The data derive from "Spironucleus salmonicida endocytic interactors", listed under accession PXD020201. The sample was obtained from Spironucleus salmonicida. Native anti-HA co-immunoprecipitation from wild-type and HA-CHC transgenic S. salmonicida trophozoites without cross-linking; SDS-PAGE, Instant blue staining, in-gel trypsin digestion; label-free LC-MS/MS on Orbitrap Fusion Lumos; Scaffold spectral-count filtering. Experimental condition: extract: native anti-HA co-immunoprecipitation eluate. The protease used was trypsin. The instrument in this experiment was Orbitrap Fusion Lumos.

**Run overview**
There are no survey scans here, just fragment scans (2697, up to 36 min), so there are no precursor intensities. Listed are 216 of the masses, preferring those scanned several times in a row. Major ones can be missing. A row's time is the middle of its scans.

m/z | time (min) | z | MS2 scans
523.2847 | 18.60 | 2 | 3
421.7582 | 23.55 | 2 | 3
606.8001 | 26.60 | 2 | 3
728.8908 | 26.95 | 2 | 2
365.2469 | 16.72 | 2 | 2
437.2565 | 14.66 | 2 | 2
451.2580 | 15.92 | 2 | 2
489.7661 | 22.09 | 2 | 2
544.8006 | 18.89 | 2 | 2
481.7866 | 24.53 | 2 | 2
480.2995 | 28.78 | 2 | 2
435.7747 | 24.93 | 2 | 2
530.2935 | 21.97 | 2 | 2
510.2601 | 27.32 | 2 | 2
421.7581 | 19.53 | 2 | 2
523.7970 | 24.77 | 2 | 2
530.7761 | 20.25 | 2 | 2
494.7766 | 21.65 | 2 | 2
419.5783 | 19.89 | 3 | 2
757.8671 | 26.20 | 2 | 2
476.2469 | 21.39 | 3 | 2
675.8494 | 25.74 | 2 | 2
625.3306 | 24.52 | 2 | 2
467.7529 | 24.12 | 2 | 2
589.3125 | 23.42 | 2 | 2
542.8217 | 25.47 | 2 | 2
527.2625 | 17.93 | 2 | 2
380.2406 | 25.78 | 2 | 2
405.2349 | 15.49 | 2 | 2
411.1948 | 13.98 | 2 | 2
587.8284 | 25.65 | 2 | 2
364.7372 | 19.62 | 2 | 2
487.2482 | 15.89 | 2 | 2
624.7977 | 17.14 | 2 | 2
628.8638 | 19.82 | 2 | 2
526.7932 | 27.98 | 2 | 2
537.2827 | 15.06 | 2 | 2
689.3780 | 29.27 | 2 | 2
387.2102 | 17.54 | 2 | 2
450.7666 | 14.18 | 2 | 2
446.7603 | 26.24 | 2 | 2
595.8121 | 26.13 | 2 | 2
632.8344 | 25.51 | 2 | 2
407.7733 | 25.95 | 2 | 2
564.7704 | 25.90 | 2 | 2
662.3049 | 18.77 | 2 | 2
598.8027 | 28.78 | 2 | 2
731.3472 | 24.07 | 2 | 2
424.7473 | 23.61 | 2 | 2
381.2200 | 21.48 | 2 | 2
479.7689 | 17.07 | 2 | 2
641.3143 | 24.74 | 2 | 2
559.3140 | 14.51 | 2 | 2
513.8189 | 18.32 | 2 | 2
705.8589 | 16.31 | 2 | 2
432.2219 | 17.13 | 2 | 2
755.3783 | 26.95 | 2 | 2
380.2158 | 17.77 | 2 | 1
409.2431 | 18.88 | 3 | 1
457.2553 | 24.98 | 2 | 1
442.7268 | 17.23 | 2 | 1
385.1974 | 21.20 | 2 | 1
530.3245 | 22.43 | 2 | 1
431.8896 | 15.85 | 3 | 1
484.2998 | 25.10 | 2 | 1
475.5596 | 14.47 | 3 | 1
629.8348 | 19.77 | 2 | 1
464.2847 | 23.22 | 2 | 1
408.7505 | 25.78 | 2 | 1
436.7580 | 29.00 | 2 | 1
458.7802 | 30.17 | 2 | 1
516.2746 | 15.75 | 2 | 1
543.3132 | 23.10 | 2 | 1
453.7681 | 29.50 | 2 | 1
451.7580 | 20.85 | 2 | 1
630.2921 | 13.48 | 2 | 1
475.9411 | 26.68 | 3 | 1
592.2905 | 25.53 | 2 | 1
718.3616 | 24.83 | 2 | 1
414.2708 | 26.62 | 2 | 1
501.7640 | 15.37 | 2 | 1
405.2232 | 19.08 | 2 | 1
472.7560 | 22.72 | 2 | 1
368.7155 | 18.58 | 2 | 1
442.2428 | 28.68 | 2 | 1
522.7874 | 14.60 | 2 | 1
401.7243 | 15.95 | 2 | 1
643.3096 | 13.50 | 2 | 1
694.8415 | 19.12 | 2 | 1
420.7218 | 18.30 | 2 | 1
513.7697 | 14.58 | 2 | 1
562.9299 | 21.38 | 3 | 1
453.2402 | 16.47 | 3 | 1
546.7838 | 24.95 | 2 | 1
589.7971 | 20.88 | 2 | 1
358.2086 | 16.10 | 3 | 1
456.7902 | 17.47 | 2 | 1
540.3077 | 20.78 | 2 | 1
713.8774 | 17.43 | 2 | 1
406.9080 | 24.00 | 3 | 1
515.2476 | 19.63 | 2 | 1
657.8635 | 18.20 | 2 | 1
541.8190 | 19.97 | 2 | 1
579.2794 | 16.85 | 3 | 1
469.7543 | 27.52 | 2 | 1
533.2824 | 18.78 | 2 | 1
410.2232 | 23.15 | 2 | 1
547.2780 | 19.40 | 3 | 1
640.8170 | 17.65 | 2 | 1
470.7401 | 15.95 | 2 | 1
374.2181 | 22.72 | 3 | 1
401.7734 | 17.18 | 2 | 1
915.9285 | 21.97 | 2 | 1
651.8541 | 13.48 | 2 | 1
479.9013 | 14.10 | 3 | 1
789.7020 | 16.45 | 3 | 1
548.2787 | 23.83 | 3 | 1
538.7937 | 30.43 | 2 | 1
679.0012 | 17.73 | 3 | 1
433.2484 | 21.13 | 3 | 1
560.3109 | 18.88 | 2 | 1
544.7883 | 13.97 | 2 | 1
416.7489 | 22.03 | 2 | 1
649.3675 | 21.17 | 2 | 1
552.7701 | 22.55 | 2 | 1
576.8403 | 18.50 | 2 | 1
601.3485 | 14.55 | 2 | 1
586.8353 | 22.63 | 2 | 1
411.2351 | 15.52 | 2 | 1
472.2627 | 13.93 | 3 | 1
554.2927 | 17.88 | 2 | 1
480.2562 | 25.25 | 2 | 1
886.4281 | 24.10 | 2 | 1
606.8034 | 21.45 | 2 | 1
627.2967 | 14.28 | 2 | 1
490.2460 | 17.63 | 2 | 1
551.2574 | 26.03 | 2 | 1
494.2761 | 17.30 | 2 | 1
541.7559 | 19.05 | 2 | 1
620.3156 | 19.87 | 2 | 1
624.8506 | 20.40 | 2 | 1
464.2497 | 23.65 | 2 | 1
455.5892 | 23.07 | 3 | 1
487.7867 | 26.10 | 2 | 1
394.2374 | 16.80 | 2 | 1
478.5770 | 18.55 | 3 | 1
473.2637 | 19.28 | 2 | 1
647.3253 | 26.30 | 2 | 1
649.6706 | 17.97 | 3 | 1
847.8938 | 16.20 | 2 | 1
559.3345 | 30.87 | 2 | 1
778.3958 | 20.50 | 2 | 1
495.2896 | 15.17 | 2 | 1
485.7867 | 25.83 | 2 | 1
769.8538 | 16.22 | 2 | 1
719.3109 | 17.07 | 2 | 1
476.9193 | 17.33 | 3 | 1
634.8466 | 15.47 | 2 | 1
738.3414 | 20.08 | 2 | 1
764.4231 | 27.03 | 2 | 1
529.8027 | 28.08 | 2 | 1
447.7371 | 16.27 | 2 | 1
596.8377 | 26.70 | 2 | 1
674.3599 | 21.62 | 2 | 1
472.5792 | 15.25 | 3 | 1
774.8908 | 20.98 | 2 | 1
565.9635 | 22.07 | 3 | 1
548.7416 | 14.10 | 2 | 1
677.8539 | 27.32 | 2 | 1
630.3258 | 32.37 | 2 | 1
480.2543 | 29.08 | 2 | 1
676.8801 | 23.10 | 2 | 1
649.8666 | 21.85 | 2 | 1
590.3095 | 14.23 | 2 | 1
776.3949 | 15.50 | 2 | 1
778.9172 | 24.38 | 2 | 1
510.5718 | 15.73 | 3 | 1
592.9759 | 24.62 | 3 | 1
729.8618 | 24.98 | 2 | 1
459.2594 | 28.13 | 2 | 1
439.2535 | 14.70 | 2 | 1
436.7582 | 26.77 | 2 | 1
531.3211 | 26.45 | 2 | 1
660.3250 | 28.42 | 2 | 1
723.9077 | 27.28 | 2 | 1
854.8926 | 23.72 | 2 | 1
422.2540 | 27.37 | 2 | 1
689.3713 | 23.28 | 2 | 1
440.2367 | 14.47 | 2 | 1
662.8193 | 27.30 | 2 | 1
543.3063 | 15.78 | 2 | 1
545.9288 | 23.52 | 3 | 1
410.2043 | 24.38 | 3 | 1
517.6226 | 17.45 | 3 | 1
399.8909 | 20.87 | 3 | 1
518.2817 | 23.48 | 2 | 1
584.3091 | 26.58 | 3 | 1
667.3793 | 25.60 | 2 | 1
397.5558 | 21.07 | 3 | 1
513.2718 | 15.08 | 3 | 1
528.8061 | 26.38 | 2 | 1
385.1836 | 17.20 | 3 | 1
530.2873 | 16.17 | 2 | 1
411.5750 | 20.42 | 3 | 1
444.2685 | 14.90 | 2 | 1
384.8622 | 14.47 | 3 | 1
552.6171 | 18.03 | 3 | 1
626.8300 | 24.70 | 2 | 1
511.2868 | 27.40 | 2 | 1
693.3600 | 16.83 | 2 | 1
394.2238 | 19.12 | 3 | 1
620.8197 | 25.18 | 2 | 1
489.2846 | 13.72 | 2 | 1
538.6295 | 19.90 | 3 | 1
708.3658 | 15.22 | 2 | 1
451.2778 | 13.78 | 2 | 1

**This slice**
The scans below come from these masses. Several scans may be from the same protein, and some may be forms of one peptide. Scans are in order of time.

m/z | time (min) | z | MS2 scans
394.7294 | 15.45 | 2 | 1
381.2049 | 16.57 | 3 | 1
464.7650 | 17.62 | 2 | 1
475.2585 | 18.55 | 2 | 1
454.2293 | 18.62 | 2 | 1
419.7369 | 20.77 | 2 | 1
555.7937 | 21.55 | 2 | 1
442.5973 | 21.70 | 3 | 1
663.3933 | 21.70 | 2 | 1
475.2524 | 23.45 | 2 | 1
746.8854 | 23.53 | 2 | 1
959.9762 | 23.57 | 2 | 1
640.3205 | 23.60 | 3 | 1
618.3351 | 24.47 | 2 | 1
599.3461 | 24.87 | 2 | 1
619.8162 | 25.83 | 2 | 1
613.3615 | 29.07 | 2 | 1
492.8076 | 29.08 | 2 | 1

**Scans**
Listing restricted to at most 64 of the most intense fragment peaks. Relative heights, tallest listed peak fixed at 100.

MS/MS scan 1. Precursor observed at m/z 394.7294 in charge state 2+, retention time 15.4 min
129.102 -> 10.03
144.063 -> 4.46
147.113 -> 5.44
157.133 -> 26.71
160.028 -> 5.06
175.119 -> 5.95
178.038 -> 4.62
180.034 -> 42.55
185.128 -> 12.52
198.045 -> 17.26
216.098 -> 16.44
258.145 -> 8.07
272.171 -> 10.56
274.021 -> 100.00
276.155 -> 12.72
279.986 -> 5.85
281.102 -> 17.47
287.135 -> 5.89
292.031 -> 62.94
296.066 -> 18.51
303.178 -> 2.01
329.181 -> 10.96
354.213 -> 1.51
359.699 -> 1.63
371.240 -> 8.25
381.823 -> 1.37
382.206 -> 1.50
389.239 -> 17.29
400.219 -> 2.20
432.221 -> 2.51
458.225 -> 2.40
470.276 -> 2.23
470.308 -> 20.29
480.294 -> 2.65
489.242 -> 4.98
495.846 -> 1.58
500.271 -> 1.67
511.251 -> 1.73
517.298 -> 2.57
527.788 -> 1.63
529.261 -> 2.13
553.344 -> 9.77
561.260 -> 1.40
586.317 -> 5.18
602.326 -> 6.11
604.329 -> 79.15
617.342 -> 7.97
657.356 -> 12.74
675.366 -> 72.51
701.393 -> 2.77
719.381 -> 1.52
Interpretation: LASQLEK
Estimated probability: 99%
From: Uncharacterized protein (SS50377_13529, V6LPB1)
Fragment ions:
m/z 129.102: y1-18
m/z 147.113: y1
m/z 157.133: a2
m/z 185.128: b2
m/z 258.145: y2-18
m/z 276.155: y2
m/z 287.135: int. ASQ
m/z 329.181: y6-18^2
m/z 382.206: b4-18
m/z 389.239: y3
m/z 400.219: b4
m/z 458.225: int. SQLE
m/z 500.271: y4-17
m/z 517.298: y4
m/z 586.317: y5-18
m/z 604.329: y5
m/z 657.356: y6-18
m/z 675.366: y6

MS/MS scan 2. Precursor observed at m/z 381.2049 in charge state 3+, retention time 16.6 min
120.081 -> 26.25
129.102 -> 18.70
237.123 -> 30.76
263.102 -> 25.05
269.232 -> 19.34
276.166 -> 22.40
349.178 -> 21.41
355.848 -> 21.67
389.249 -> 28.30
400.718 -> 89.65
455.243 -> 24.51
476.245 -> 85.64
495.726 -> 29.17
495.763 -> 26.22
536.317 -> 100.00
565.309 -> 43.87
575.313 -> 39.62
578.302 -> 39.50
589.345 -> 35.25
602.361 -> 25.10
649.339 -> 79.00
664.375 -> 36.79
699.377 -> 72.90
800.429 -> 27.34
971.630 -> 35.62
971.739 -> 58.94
Interpretation: NQVTYFNKK
Estimated probability: 99%
From: Uncharacterized protein (SS50377_14292, V6LPT6)
Fragment ions:
m/z 120.081: immonium F
m/z 129.102: y1-18
m/z 389.249: y3
m/z 400.718: y6^2
m/z 536.317: y4
m/z 699.377: y5
m/z 800.429: y6

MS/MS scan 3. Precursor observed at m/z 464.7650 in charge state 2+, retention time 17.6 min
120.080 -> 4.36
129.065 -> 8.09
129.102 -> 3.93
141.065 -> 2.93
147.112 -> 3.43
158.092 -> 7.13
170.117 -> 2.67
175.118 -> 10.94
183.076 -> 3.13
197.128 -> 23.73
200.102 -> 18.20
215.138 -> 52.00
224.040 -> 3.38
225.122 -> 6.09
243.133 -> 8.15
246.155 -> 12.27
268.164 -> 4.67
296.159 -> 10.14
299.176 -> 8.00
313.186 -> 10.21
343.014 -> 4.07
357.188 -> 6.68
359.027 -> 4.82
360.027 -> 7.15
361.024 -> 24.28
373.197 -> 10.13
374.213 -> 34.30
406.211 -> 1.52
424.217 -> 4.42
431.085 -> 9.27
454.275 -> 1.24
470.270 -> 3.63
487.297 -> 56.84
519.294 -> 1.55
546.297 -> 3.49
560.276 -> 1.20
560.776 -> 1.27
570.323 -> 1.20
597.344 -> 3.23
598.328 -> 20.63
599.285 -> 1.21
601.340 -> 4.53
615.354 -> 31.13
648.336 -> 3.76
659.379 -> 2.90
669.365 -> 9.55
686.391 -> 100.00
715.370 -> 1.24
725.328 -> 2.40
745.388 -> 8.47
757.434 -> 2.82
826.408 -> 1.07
Interpretation: EIAQIQAR
Estimated probability: 99%
From: Uncharacterized protein (SS50377_13529, V6LPB1)
Fragment ions:
m/z 158.092: y1-17
m/z 175.118: y1
m/z 200.102: int. AQ
m/z 215.138: a2
m/z 225.122: b2-18
m/z 243.133: b2
m/z 246.155: y2
m/z 296.159: b3-18
m/z 313.186: int. IAQ
m/z 357.188: y3-17
m/z 374.213: y3
m/z 424.217: b4-18
m/z 470.270: y4-17
m/z 487.297: y4
m/z 598.328: y5-17
m/z 615.354: y5
m/z 669.365: y6-17
m/z 686.391: y6
Likely interfering peptide: NAPEIMQK (2+), giving y1 147.112, y3 406.211, y4 519.294, y5 648.336, y6 745.388

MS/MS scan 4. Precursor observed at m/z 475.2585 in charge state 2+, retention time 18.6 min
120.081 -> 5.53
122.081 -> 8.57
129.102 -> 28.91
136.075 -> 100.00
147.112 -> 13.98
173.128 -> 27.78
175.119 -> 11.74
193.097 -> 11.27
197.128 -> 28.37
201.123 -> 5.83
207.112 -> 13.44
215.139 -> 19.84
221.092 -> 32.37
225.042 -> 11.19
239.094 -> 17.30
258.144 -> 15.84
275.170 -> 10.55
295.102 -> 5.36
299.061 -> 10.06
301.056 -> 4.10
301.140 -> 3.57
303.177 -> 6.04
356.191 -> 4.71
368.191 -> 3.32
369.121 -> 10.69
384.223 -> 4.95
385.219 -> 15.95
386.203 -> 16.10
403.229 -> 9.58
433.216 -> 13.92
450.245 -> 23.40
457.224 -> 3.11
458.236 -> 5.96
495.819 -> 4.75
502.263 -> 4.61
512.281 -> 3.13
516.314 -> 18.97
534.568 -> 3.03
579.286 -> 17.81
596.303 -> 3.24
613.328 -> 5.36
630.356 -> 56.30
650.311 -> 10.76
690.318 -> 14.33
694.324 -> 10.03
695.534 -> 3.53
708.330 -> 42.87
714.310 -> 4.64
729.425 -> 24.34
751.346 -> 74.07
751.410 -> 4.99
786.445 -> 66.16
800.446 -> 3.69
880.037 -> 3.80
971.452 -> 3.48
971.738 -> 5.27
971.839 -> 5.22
Interpretation: YGVNLQQK
Estimated probability: 99%
From: Uncharacterized protein (SS50377_13529, V6LPB1)
Fragment ions:
m/z 129.102: y1-18
m/z 136.075: immonium Y
m/z 147.112: y1
m/z 193.097: a2
m/z 221.092: b2
m/z 258.144: y2-17
m/z 275.170: y2
m/z 356.191: int. NLQ
m/z 384.223: int. GVNL
m/z 385.219: y3-18
m/z 386.203: y3-17
m/z 403.229: y3
m/z 516.314: y4
m/z 613.328: y5-17
m/z 630.356: y5
m/z 729.425: y6
m/z 786.445: y7

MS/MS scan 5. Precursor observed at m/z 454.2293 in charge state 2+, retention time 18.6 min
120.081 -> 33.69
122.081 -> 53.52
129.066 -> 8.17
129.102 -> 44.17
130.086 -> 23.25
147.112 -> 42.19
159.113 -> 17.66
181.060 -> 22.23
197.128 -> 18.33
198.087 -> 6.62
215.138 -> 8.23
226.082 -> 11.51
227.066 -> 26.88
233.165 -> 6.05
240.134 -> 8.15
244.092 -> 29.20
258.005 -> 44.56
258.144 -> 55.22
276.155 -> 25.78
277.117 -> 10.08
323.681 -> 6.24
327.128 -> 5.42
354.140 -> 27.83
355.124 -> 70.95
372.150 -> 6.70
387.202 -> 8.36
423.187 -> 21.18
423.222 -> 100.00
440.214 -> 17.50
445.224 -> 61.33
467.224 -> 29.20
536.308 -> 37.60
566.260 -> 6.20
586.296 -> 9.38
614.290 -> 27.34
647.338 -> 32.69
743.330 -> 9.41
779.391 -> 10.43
Interpretation: QDQIFEK
Estimated probability: 99%
From: Uncharacterized protein (SS50377_14292, V6LPT6)
Fragment ions:
m/z 120.081: immonium F
m/z 129.102: y1-18
m/z 130.086: y1-17
m/z 147.112: y1
m/z 226.082: b2-18
m/z 227.066: b2-17
m/z 244.092: b2
m/z 258.144: y2-18
m/z 276.155: y2
m/z 277.117: int. FE
m/z 323.681: y5-18^2
m/z 354.140: b3-18
m/z 355.124: b3-17
m/z 372.150: b3
m/z 423.222: y3
m/z 445.224: parent-18^2
m/z 467.224: b4-18
m/z 536.308: y4
m/z 614.290: b5-18
m/z 647.338: y5-17
m/z 743.330: b6-18
m/z 779.391: y6

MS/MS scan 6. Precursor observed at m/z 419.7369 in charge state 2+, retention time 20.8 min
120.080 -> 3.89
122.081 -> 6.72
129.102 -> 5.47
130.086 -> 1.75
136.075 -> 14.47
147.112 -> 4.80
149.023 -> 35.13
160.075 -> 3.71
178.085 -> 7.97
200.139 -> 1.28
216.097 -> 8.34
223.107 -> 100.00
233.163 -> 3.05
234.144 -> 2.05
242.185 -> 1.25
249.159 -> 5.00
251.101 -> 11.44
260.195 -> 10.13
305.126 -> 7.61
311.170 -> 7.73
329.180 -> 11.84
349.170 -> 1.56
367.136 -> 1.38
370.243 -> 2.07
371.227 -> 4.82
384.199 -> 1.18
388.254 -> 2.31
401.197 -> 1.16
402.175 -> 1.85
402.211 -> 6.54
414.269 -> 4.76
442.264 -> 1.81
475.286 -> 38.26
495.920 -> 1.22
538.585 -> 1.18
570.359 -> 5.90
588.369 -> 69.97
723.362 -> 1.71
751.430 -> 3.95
Interpretation: SYISQLK
Estimated probability: 99%
From: Uncharacterized protein (SS50377_13529, V6LPB1)
Fragment ions:
m/z 129.102: y1-18
m/z 130.086: y1-17
m/z 136.075: immonium Y
m/z 147.112: y1
m/z 216.097: int. SQ
m/z 223.107: a2
m/z 242.185: y2-18
m/z 251.101: b2
m/z 260.195: y2
m/z 311.170: int. ISQ-18
m/z 329.180: int. ISQ
m/z 370.243: y3-18
m/z 371.227: y3-17
m/z 388.254: y3
m/z 442.264: int. ISQL
m/z 475.286: y4
m/z 570.359: y5-18
m/z 588.369: y5
m/z 751.430: y6

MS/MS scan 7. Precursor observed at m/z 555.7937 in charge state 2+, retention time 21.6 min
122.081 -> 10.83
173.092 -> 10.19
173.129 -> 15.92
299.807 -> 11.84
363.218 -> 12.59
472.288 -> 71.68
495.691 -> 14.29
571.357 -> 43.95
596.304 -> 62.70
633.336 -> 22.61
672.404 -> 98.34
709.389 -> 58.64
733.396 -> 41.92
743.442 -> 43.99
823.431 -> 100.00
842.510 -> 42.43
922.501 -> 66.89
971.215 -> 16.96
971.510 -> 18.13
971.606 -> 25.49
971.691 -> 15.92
Interpretation: STVNINSTFK
Estimated probability: 90%
From: Uncharacterized protein (SS50377_14292, V6LPT6)
Fragment ions:
m/z 596.304: y5
m/z 709.389: y6
m/z 823.431: y7
m/z 922.501: y8

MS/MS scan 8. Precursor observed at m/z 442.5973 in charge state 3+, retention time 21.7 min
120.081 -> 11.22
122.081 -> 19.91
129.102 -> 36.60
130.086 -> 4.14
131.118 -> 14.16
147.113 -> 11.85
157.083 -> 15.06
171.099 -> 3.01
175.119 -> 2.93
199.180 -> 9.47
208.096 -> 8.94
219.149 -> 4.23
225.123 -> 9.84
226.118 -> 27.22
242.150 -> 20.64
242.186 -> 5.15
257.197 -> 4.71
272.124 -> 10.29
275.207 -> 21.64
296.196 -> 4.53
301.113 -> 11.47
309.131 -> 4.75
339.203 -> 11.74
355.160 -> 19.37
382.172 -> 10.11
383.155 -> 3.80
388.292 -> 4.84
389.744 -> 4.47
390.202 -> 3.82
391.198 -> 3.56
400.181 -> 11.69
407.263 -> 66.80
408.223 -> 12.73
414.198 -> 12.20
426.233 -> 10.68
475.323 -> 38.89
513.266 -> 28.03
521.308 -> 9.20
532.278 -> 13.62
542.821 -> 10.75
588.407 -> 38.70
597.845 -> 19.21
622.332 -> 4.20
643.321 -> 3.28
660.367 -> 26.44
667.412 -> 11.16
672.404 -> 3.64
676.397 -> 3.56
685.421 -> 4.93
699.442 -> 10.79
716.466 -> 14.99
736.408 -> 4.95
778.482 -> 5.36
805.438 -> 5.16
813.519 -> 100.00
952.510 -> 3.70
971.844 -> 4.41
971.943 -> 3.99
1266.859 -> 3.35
Interpretation: IQGDVPQLSIKK
Estimated probability: 99%
From: Uncharacterized protein (SS50377_14292, V6LPT6)
Fragment ions:
m/z 129.102: y1-18
m/z 130.086: y1-17
m/z 147.113: y1
m/z 225.123: b2-17
m/z 226.118: int. PQ
m/z 242.150: b2
m/z 242.186: int. IK
m/z 257.197: y2-18
m/z 272.124: int. GDV
m/z 275.207: y2
m/z 301.113: int. QGD
m/z 339.203: int. PQL
m/z 388.292: y3
m/z 400.181: int. QGDV
m/z 407.263: y7^2
m/z 414.198: b4
m/z 426.233: int. PQLS
m/z 475.323: y4
m/z 513.266: b5
m/z 542.821: y10^2
m/z 588.407: y5
m/z 597.845: y11-18^2
m/z 667.412: int. PQLSIK
m/z 699.442: y6-17
m/z 716.466: y6
m/z 813.519: y7

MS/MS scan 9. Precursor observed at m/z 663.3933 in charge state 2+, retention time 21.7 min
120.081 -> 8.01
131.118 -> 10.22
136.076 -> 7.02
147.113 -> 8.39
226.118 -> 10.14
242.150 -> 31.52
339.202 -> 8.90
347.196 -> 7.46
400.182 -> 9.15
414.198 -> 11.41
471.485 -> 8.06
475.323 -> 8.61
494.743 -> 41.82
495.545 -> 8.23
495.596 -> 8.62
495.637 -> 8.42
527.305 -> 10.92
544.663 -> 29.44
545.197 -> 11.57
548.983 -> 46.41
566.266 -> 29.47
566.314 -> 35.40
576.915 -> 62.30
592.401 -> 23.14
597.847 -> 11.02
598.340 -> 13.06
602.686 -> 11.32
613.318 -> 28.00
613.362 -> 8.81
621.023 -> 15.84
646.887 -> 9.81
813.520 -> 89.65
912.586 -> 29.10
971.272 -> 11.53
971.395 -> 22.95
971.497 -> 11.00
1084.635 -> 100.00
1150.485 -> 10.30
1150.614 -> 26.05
The same neutral mass as scan 8, at another charge and at about the same time. The peaks in common include that scan's b2, b4, y1, y4 and y7.
Interpretation: IQGDVPQLSIKK
Estimated probability: 90%
From: Uncharacterized protein (SS50377_14292, V6LPT6)
Fragment ions:
m/z 147.113: y1
m/z 242.150: b2
m/z 339.202: int. PQL
m/z 400.182: int. QGDV
m/z 414.198: b4
m/z 475.323: y4
m/z 597.847: y11-18^2
m/z 598.340: y11-17^2
m/z 813.520: y7
m/z 912.586: y8
m/z 1084.635: y10

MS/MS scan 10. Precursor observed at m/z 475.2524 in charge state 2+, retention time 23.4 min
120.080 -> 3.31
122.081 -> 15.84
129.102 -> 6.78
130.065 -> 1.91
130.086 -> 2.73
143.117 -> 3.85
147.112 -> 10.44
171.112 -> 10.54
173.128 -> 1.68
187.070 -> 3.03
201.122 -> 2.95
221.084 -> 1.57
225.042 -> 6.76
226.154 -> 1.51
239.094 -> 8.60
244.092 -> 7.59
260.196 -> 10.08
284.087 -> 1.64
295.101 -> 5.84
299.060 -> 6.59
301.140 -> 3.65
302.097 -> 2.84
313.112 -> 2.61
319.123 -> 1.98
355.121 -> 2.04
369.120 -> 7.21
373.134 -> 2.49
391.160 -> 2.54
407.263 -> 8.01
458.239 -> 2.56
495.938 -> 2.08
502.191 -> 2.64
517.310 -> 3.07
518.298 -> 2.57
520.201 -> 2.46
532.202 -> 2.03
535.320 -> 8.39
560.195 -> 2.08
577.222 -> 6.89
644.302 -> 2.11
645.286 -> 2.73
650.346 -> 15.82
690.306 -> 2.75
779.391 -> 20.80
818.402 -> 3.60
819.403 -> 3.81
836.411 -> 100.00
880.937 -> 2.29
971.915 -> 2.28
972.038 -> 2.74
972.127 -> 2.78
Interpretation: LGEDQFLK
Estimated probability: 99%
From: Uncharacterized protein (SS50377_14292, V6LPT6)
Fragment ions:
m/z 120.080: immonium F
m/z 129.102: y1-18
m/z 130.086: y1-17
m/z 143.117: a2
m/z 147.112: y1
m/z 171.112: b2
m/z 187.070: int. GE
m/z 244.092: int. DQ
m/z 260.196: y2
m/z 284.087: int. GED-18
m/z 302.097: int. GED
m/z 355.121: int. EDQ-18
m/z 373.134: int. EDQ
m/z 391.160: int. DQF
m/z 407.263: y3
m/z 517.310: y4-18
m/z 518.298: y4-17
m/z 520.201: int. EDQF
m/z 535.320: y4
m/z 650.346: y5
m/z 690.306: b6
m/z 779.391: y6
m/z 818.402: y7-18
m/z 819.403: y7-18 M+1
m/z 836.411: y7

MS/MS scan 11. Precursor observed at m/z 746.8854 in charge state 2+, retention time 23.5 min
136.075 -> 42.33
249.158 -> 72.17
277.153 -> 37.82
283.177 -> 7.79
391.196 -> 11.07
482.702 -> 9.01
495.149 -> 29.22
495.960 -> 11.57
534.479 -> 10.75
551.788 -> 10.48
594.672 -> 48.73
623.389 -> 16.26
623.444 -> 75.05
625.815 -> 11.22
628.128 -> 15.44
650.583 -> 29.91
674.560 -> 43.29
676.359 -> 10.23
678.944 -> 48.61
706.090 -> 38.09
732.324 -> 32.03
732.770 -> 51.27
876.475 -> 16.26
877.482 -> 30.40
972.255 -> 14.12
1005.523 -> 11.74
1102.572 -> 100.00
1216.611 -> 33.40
Interpretation: YINPESINNTISK
Estimated probability: 90%
From: Leucine-rich repeat-containing protein (SS50377_14214, V6LLT2)
Fragment ions:
m/z 136.075: immonium Y
m/z 249.158: a2
m/z 277.153: b2
m/z 391.196: b3
m/z 551.788: y10^2
m/z 676.359: y6
m/z 876.475: y8
m/z 1005.523: y9
m/z 1102.572: y10
m/z 1216.611: y11

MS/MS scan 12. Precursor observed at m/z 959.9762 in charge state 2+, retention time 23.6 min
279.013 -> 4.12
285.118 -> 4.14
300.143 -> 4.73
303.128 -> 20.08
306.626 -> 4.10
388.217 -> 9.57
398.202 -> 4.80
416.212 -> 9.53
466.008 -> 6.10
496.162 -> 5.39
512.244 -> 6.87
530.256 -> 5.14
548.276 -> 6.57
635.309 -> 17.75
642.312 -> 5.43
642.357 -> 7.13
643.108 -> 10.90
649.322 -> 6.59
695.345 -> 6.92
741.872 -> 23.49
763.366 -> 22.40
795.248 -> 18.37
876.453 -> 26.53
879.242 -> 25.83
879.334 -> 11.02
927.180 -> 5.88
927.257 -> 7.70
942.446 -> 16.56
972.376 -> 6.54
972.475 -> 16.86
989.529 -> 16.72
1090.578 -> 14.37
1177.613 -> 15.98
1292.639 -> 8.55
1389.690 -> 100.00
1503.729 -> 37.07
Interpretation: SSAGINPDSTLLQSSQGTR
Estimated probability: 99%
From: Uncharacterized protein (SS50377_13529, V6LPB1)
Fragment ions:
m/z 285.118: b4-18
m/z 303.128: b4
m/z 388.217: a5
m/z 398.202: b5-18
m/z 416.212: b5
m/z 512.244: b6-18
m/z 530.256: b6
m/z 548.276: y5
m/z 635.309: y6
m/z 695.345: y13^2
m/z 763.366: y7
m/z 876.453: y8
m/z 989.529: y9
m/z 1090.578: y10
m/z 1177.613: y11
m/z 1292.639: y12
m/z 1389.690: y13
m/z 1503.729: y14

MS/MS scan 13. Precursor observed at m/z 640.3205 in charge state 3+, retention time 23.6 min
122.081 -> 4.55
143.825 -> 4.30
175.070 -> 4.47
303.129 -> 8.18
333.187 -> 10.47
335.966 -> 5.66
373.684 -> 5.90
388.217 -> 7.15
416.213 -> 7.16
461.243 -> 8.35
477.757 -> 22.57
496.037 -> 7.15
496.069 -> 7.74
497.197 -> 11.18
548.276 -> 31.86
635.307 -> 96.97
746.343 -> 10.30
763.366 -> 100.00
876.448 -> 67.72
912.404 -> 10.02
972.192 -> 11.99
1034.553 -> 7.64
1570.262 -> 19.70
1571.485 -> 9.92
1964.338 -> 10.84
The same neutral mass as scan 12, in a different charge state and at about the same time. Recurring here: scan 12's b4, b5, y5, y6, y7 and y8.
Interpretation: SSAGINPDSTLLQSSQGTR
Estimated probability: 99%
From: Uncharacterized protein (SS50377_13529, V6LPB1)
Fragment ions:
m/z 175.070: b2
m/z 303.129: b4
m/z 333.187: y3
m/z 388.217: a5
m/z 416.213: b5
m/z 461.243: y4
m/z 548.276: y5
m/z 635.307: y6
m/z 746.343: y7-17
m/z 763.366: y7
m/z 876.448: y8
m/z 912.404: b10-18

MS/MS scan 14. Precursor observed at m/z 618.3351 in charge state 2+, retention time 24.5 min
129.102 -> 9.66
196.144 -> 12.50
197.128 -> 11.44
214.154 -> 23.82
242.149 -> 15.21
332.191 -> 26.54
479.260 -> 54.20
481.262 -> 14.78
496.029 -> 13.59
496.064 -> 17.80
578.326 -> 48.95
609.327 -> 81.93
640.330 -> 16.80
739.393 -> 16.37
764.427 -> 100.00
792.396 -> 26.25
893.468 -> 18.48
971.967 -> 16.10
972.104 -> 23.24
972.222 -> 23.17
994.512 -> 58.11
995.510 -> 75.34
Interpretation: QLTESVVFGQK
Estimated probability: 99%
From: Uncharacterized protein (SS50377_13529, V6LPB1)
Fragment ions:
m/z 129.102: y1-18
m/z 214.154: a2
m/z 242.149: b2
m/z 332.191: y3
m/z 479.260: y4
m/z 578.326: y5
m/z 609.327: parent-18^2
m/z 640.330: b6-18
m/z 739.393: b7-18
m/z 764.427: y7
m/z 893.468: y8
m/z 994.512: y9

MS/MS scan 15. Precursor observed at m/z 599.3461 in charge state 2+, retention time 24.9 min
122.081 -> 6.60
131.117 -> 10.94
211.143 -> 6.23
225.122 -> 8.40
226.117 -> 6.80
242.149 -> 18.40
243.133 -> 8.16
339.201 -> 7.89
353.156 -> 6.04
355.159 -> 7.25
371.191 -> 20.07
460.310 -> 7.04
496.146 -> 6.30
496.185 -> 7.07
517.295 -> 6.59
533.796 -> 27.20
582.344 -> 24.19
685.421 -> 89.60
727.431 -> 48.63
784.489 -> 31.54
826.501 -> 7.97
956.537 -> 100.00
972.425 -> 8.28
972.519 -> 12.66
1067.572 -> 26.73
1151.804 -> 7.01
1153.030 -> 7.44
Compared with scan 8, the neutral mass is about 128.09 Da lighter. Recurring here: scan 8's b2. Moved by the same mass: that scan's y5 to 460.310 (y4 here), y7 to 685.421 (y6 here).
Interpretation: IQGDVPQLSIK
Estimated probability: 90%
From: Uncharacterized protein (SS50377_14292, V6LPT6)
Fragment ions:
m/z 225.122: b2-17
m/z 226.117: int. PQ
m/z 242.149: b2
m/z 339.201: int. PQL
m/z 460.310: y4
m/z 533.796: y10-18^2
m/z 685.421: y6
m/z 784.489: y7
m/z 956.537: y9
m/z 1067.572: y10-17

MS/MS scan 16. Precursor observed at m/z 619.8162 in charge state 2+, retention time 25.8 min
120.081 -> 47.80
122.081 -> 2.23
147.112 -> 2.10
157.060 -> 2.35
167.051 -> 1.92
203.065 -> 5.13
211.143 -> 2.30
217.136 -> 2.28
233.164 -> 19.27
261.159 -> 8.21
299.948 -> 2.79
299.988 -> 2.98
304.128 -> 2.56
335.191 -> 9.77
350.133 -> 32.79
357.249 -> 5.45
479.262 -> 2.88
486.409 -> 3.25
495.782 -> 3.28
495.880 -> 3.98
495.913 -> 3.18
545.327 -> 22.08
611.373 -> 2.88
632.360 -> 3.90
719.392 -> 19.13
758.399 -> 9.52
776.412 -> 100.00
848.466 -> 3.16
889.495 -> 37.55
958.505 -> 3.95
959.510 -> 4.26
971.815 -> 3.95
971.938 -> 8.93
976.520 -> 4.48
Interpretation: SDFLGSSPLTSK
Estimated probability: 99%
From: Leucine-rich repeat-containing protein (SS50377_14214, V6LLT2)
Fragment ions:
m/z 120.081: immonium F
m/z 147.112: y1
m/z 203.065: b2
m/z 211.143: int. PL
m/z 233.164: int. FL-28
m/z 261.159: int. FL
m/z 335.191: y3
m/z 350.133: b3
m/z 545.327: y5
m/z 632.360: y6
m/z 719.392: y7
m/z 758.399: y8-18
m/z 776.412: y8
m/z 889.495: y9

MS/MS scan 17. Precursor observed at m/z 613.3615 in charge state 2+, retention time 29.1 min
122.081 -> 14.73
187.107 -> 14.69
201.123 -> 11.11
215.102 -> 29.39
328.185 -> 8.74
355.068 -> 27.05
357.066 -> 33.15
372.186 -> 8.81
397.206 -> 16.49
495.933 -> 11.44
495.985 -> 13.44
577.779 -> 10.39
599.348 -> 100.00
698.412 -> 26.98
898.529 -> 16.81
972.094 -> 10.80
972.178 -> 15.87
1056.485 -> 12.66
Interpretation: DVISIVPLQNK
Estimated probability: 90%
From: Uncharacterized protein (SS50377_14292, V6LPT6)
Fragment ions:
m/z 187.107: a2
m/z 201.123: int. IS
m/z 215.102: b2
m/z 328.185: b3
m/z 372.186: y3-17
m/z 397.206: b4-18
m/z 599.348: y5
m/z 698.412: y6
m/z 898.529: y8

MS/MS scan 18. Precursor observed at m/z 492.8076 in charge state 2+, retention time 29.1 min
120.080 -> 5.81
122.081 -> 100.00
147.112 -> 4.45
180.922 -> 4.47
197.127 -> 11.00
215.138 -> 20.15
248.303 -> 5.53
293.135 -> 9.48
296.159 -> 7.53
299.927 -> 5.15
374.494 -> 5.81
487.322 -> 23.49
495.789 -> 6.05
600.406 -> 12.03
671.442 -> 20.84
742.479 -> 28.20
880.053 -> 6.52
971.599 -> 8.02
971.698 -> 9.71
Interpretation: ELAAINLIK
Estimated probability: 98%
From: Leucine-rich repeat-containing protein (SS50377_14214, V6LLT2)
Fragment ions:
m/z 147.112: y1
m/z 215.138: a2
m/z 296.159: b3-18
m/z 487.322: y4
m/z 600.406: y5
m/z 671.442: y6
m/z 742.479: y7

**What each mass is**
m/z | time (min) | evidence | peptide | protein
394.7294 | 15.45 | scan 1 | LASQLEK | Uncharacterized protein (V6LPB1)
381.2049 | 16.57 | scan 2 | NQVTYFNKK | Uncharacterized protein (V6LPT6)
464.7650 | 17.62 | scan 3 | EIAQIQAR | Uncharacterized protein (V6LPB1)
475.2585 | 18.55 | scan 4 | YGVNLQQK | Uncharacterized protein (V6LPB1)
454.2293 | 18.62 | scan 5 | QDQIFEK | Uncharacterized protein (V6LPT6)
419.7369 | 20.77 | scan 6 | SYISQLK | Uncharacterized protein (V6LPB1)
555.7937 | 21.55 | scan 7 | STVNINSTFK | Uncharacterized protein (V6LPT6)
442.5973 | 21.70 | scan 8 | IQGDVPQLSIKK | Uncharacterized protein (V6LPT6)
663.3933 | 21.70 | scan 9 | IQGDVPQLSIKK | Uncharacterized protein (V6LPT6)
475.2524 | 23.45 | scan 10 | LGEDQFLK | Uncharacterized protein (V6LPT6)
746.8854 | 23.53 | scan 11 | YINPESINNTISK | Leucine-rich repeat-containing protein (V6LLT2)
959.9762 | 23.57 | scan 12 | SSAGINPDSTLLQSSQGTR | Uncharacterized protein (V6LPB1)
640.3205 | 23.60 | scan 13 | SSAGINPDSTLLQSSQGTR | Uncharacterized protein (V6LPB1)
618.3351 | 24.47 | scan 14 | QLTESVVFGQK | Uncharacterized protein (V6LPB1)
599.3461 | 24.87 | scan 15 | IQGDVPQLSIK | Uncharacterized protein (V6LPT6)
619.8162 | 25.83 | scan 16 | SDFLGSSPLTSK | Leucine-rich repeat-containing protein (V6LLT2)
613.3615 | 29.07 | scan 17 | DVISIVPLQNK | Uncharacterized protein (V6LPT6)
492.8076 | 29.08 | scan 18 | ELAAINLIK | Leucine-rich repeat-containing protein (V6LLT2)

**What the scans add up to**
- Scans 1, 3, 4, 6, 12, 13 and 14: 6 peptides of Uncharacterized protein (SS50377_13529, V6LPB1). These scans cover residues 256-263, 852-858, 975-1000 and 1135-1153 of its 1197 residues.
- Scans 2, 5, 7, 8, 9, 10, 15 and 17: 7 peptides of Uncharacterized protein (SS50377_14292, V6LPT6). These scans cover residues 440-449, 543-554, 582-592, 736-742, 799-807 and 991-998 of its 1004 residues.
- Scans 11, 16 and 18: 3 peptides of Leucine-rich repeat-containing protein (SS50377_14214, V6LLT2). These scans cover residues 467-479, 807-818 and 1045-1053 of its 1331 residues.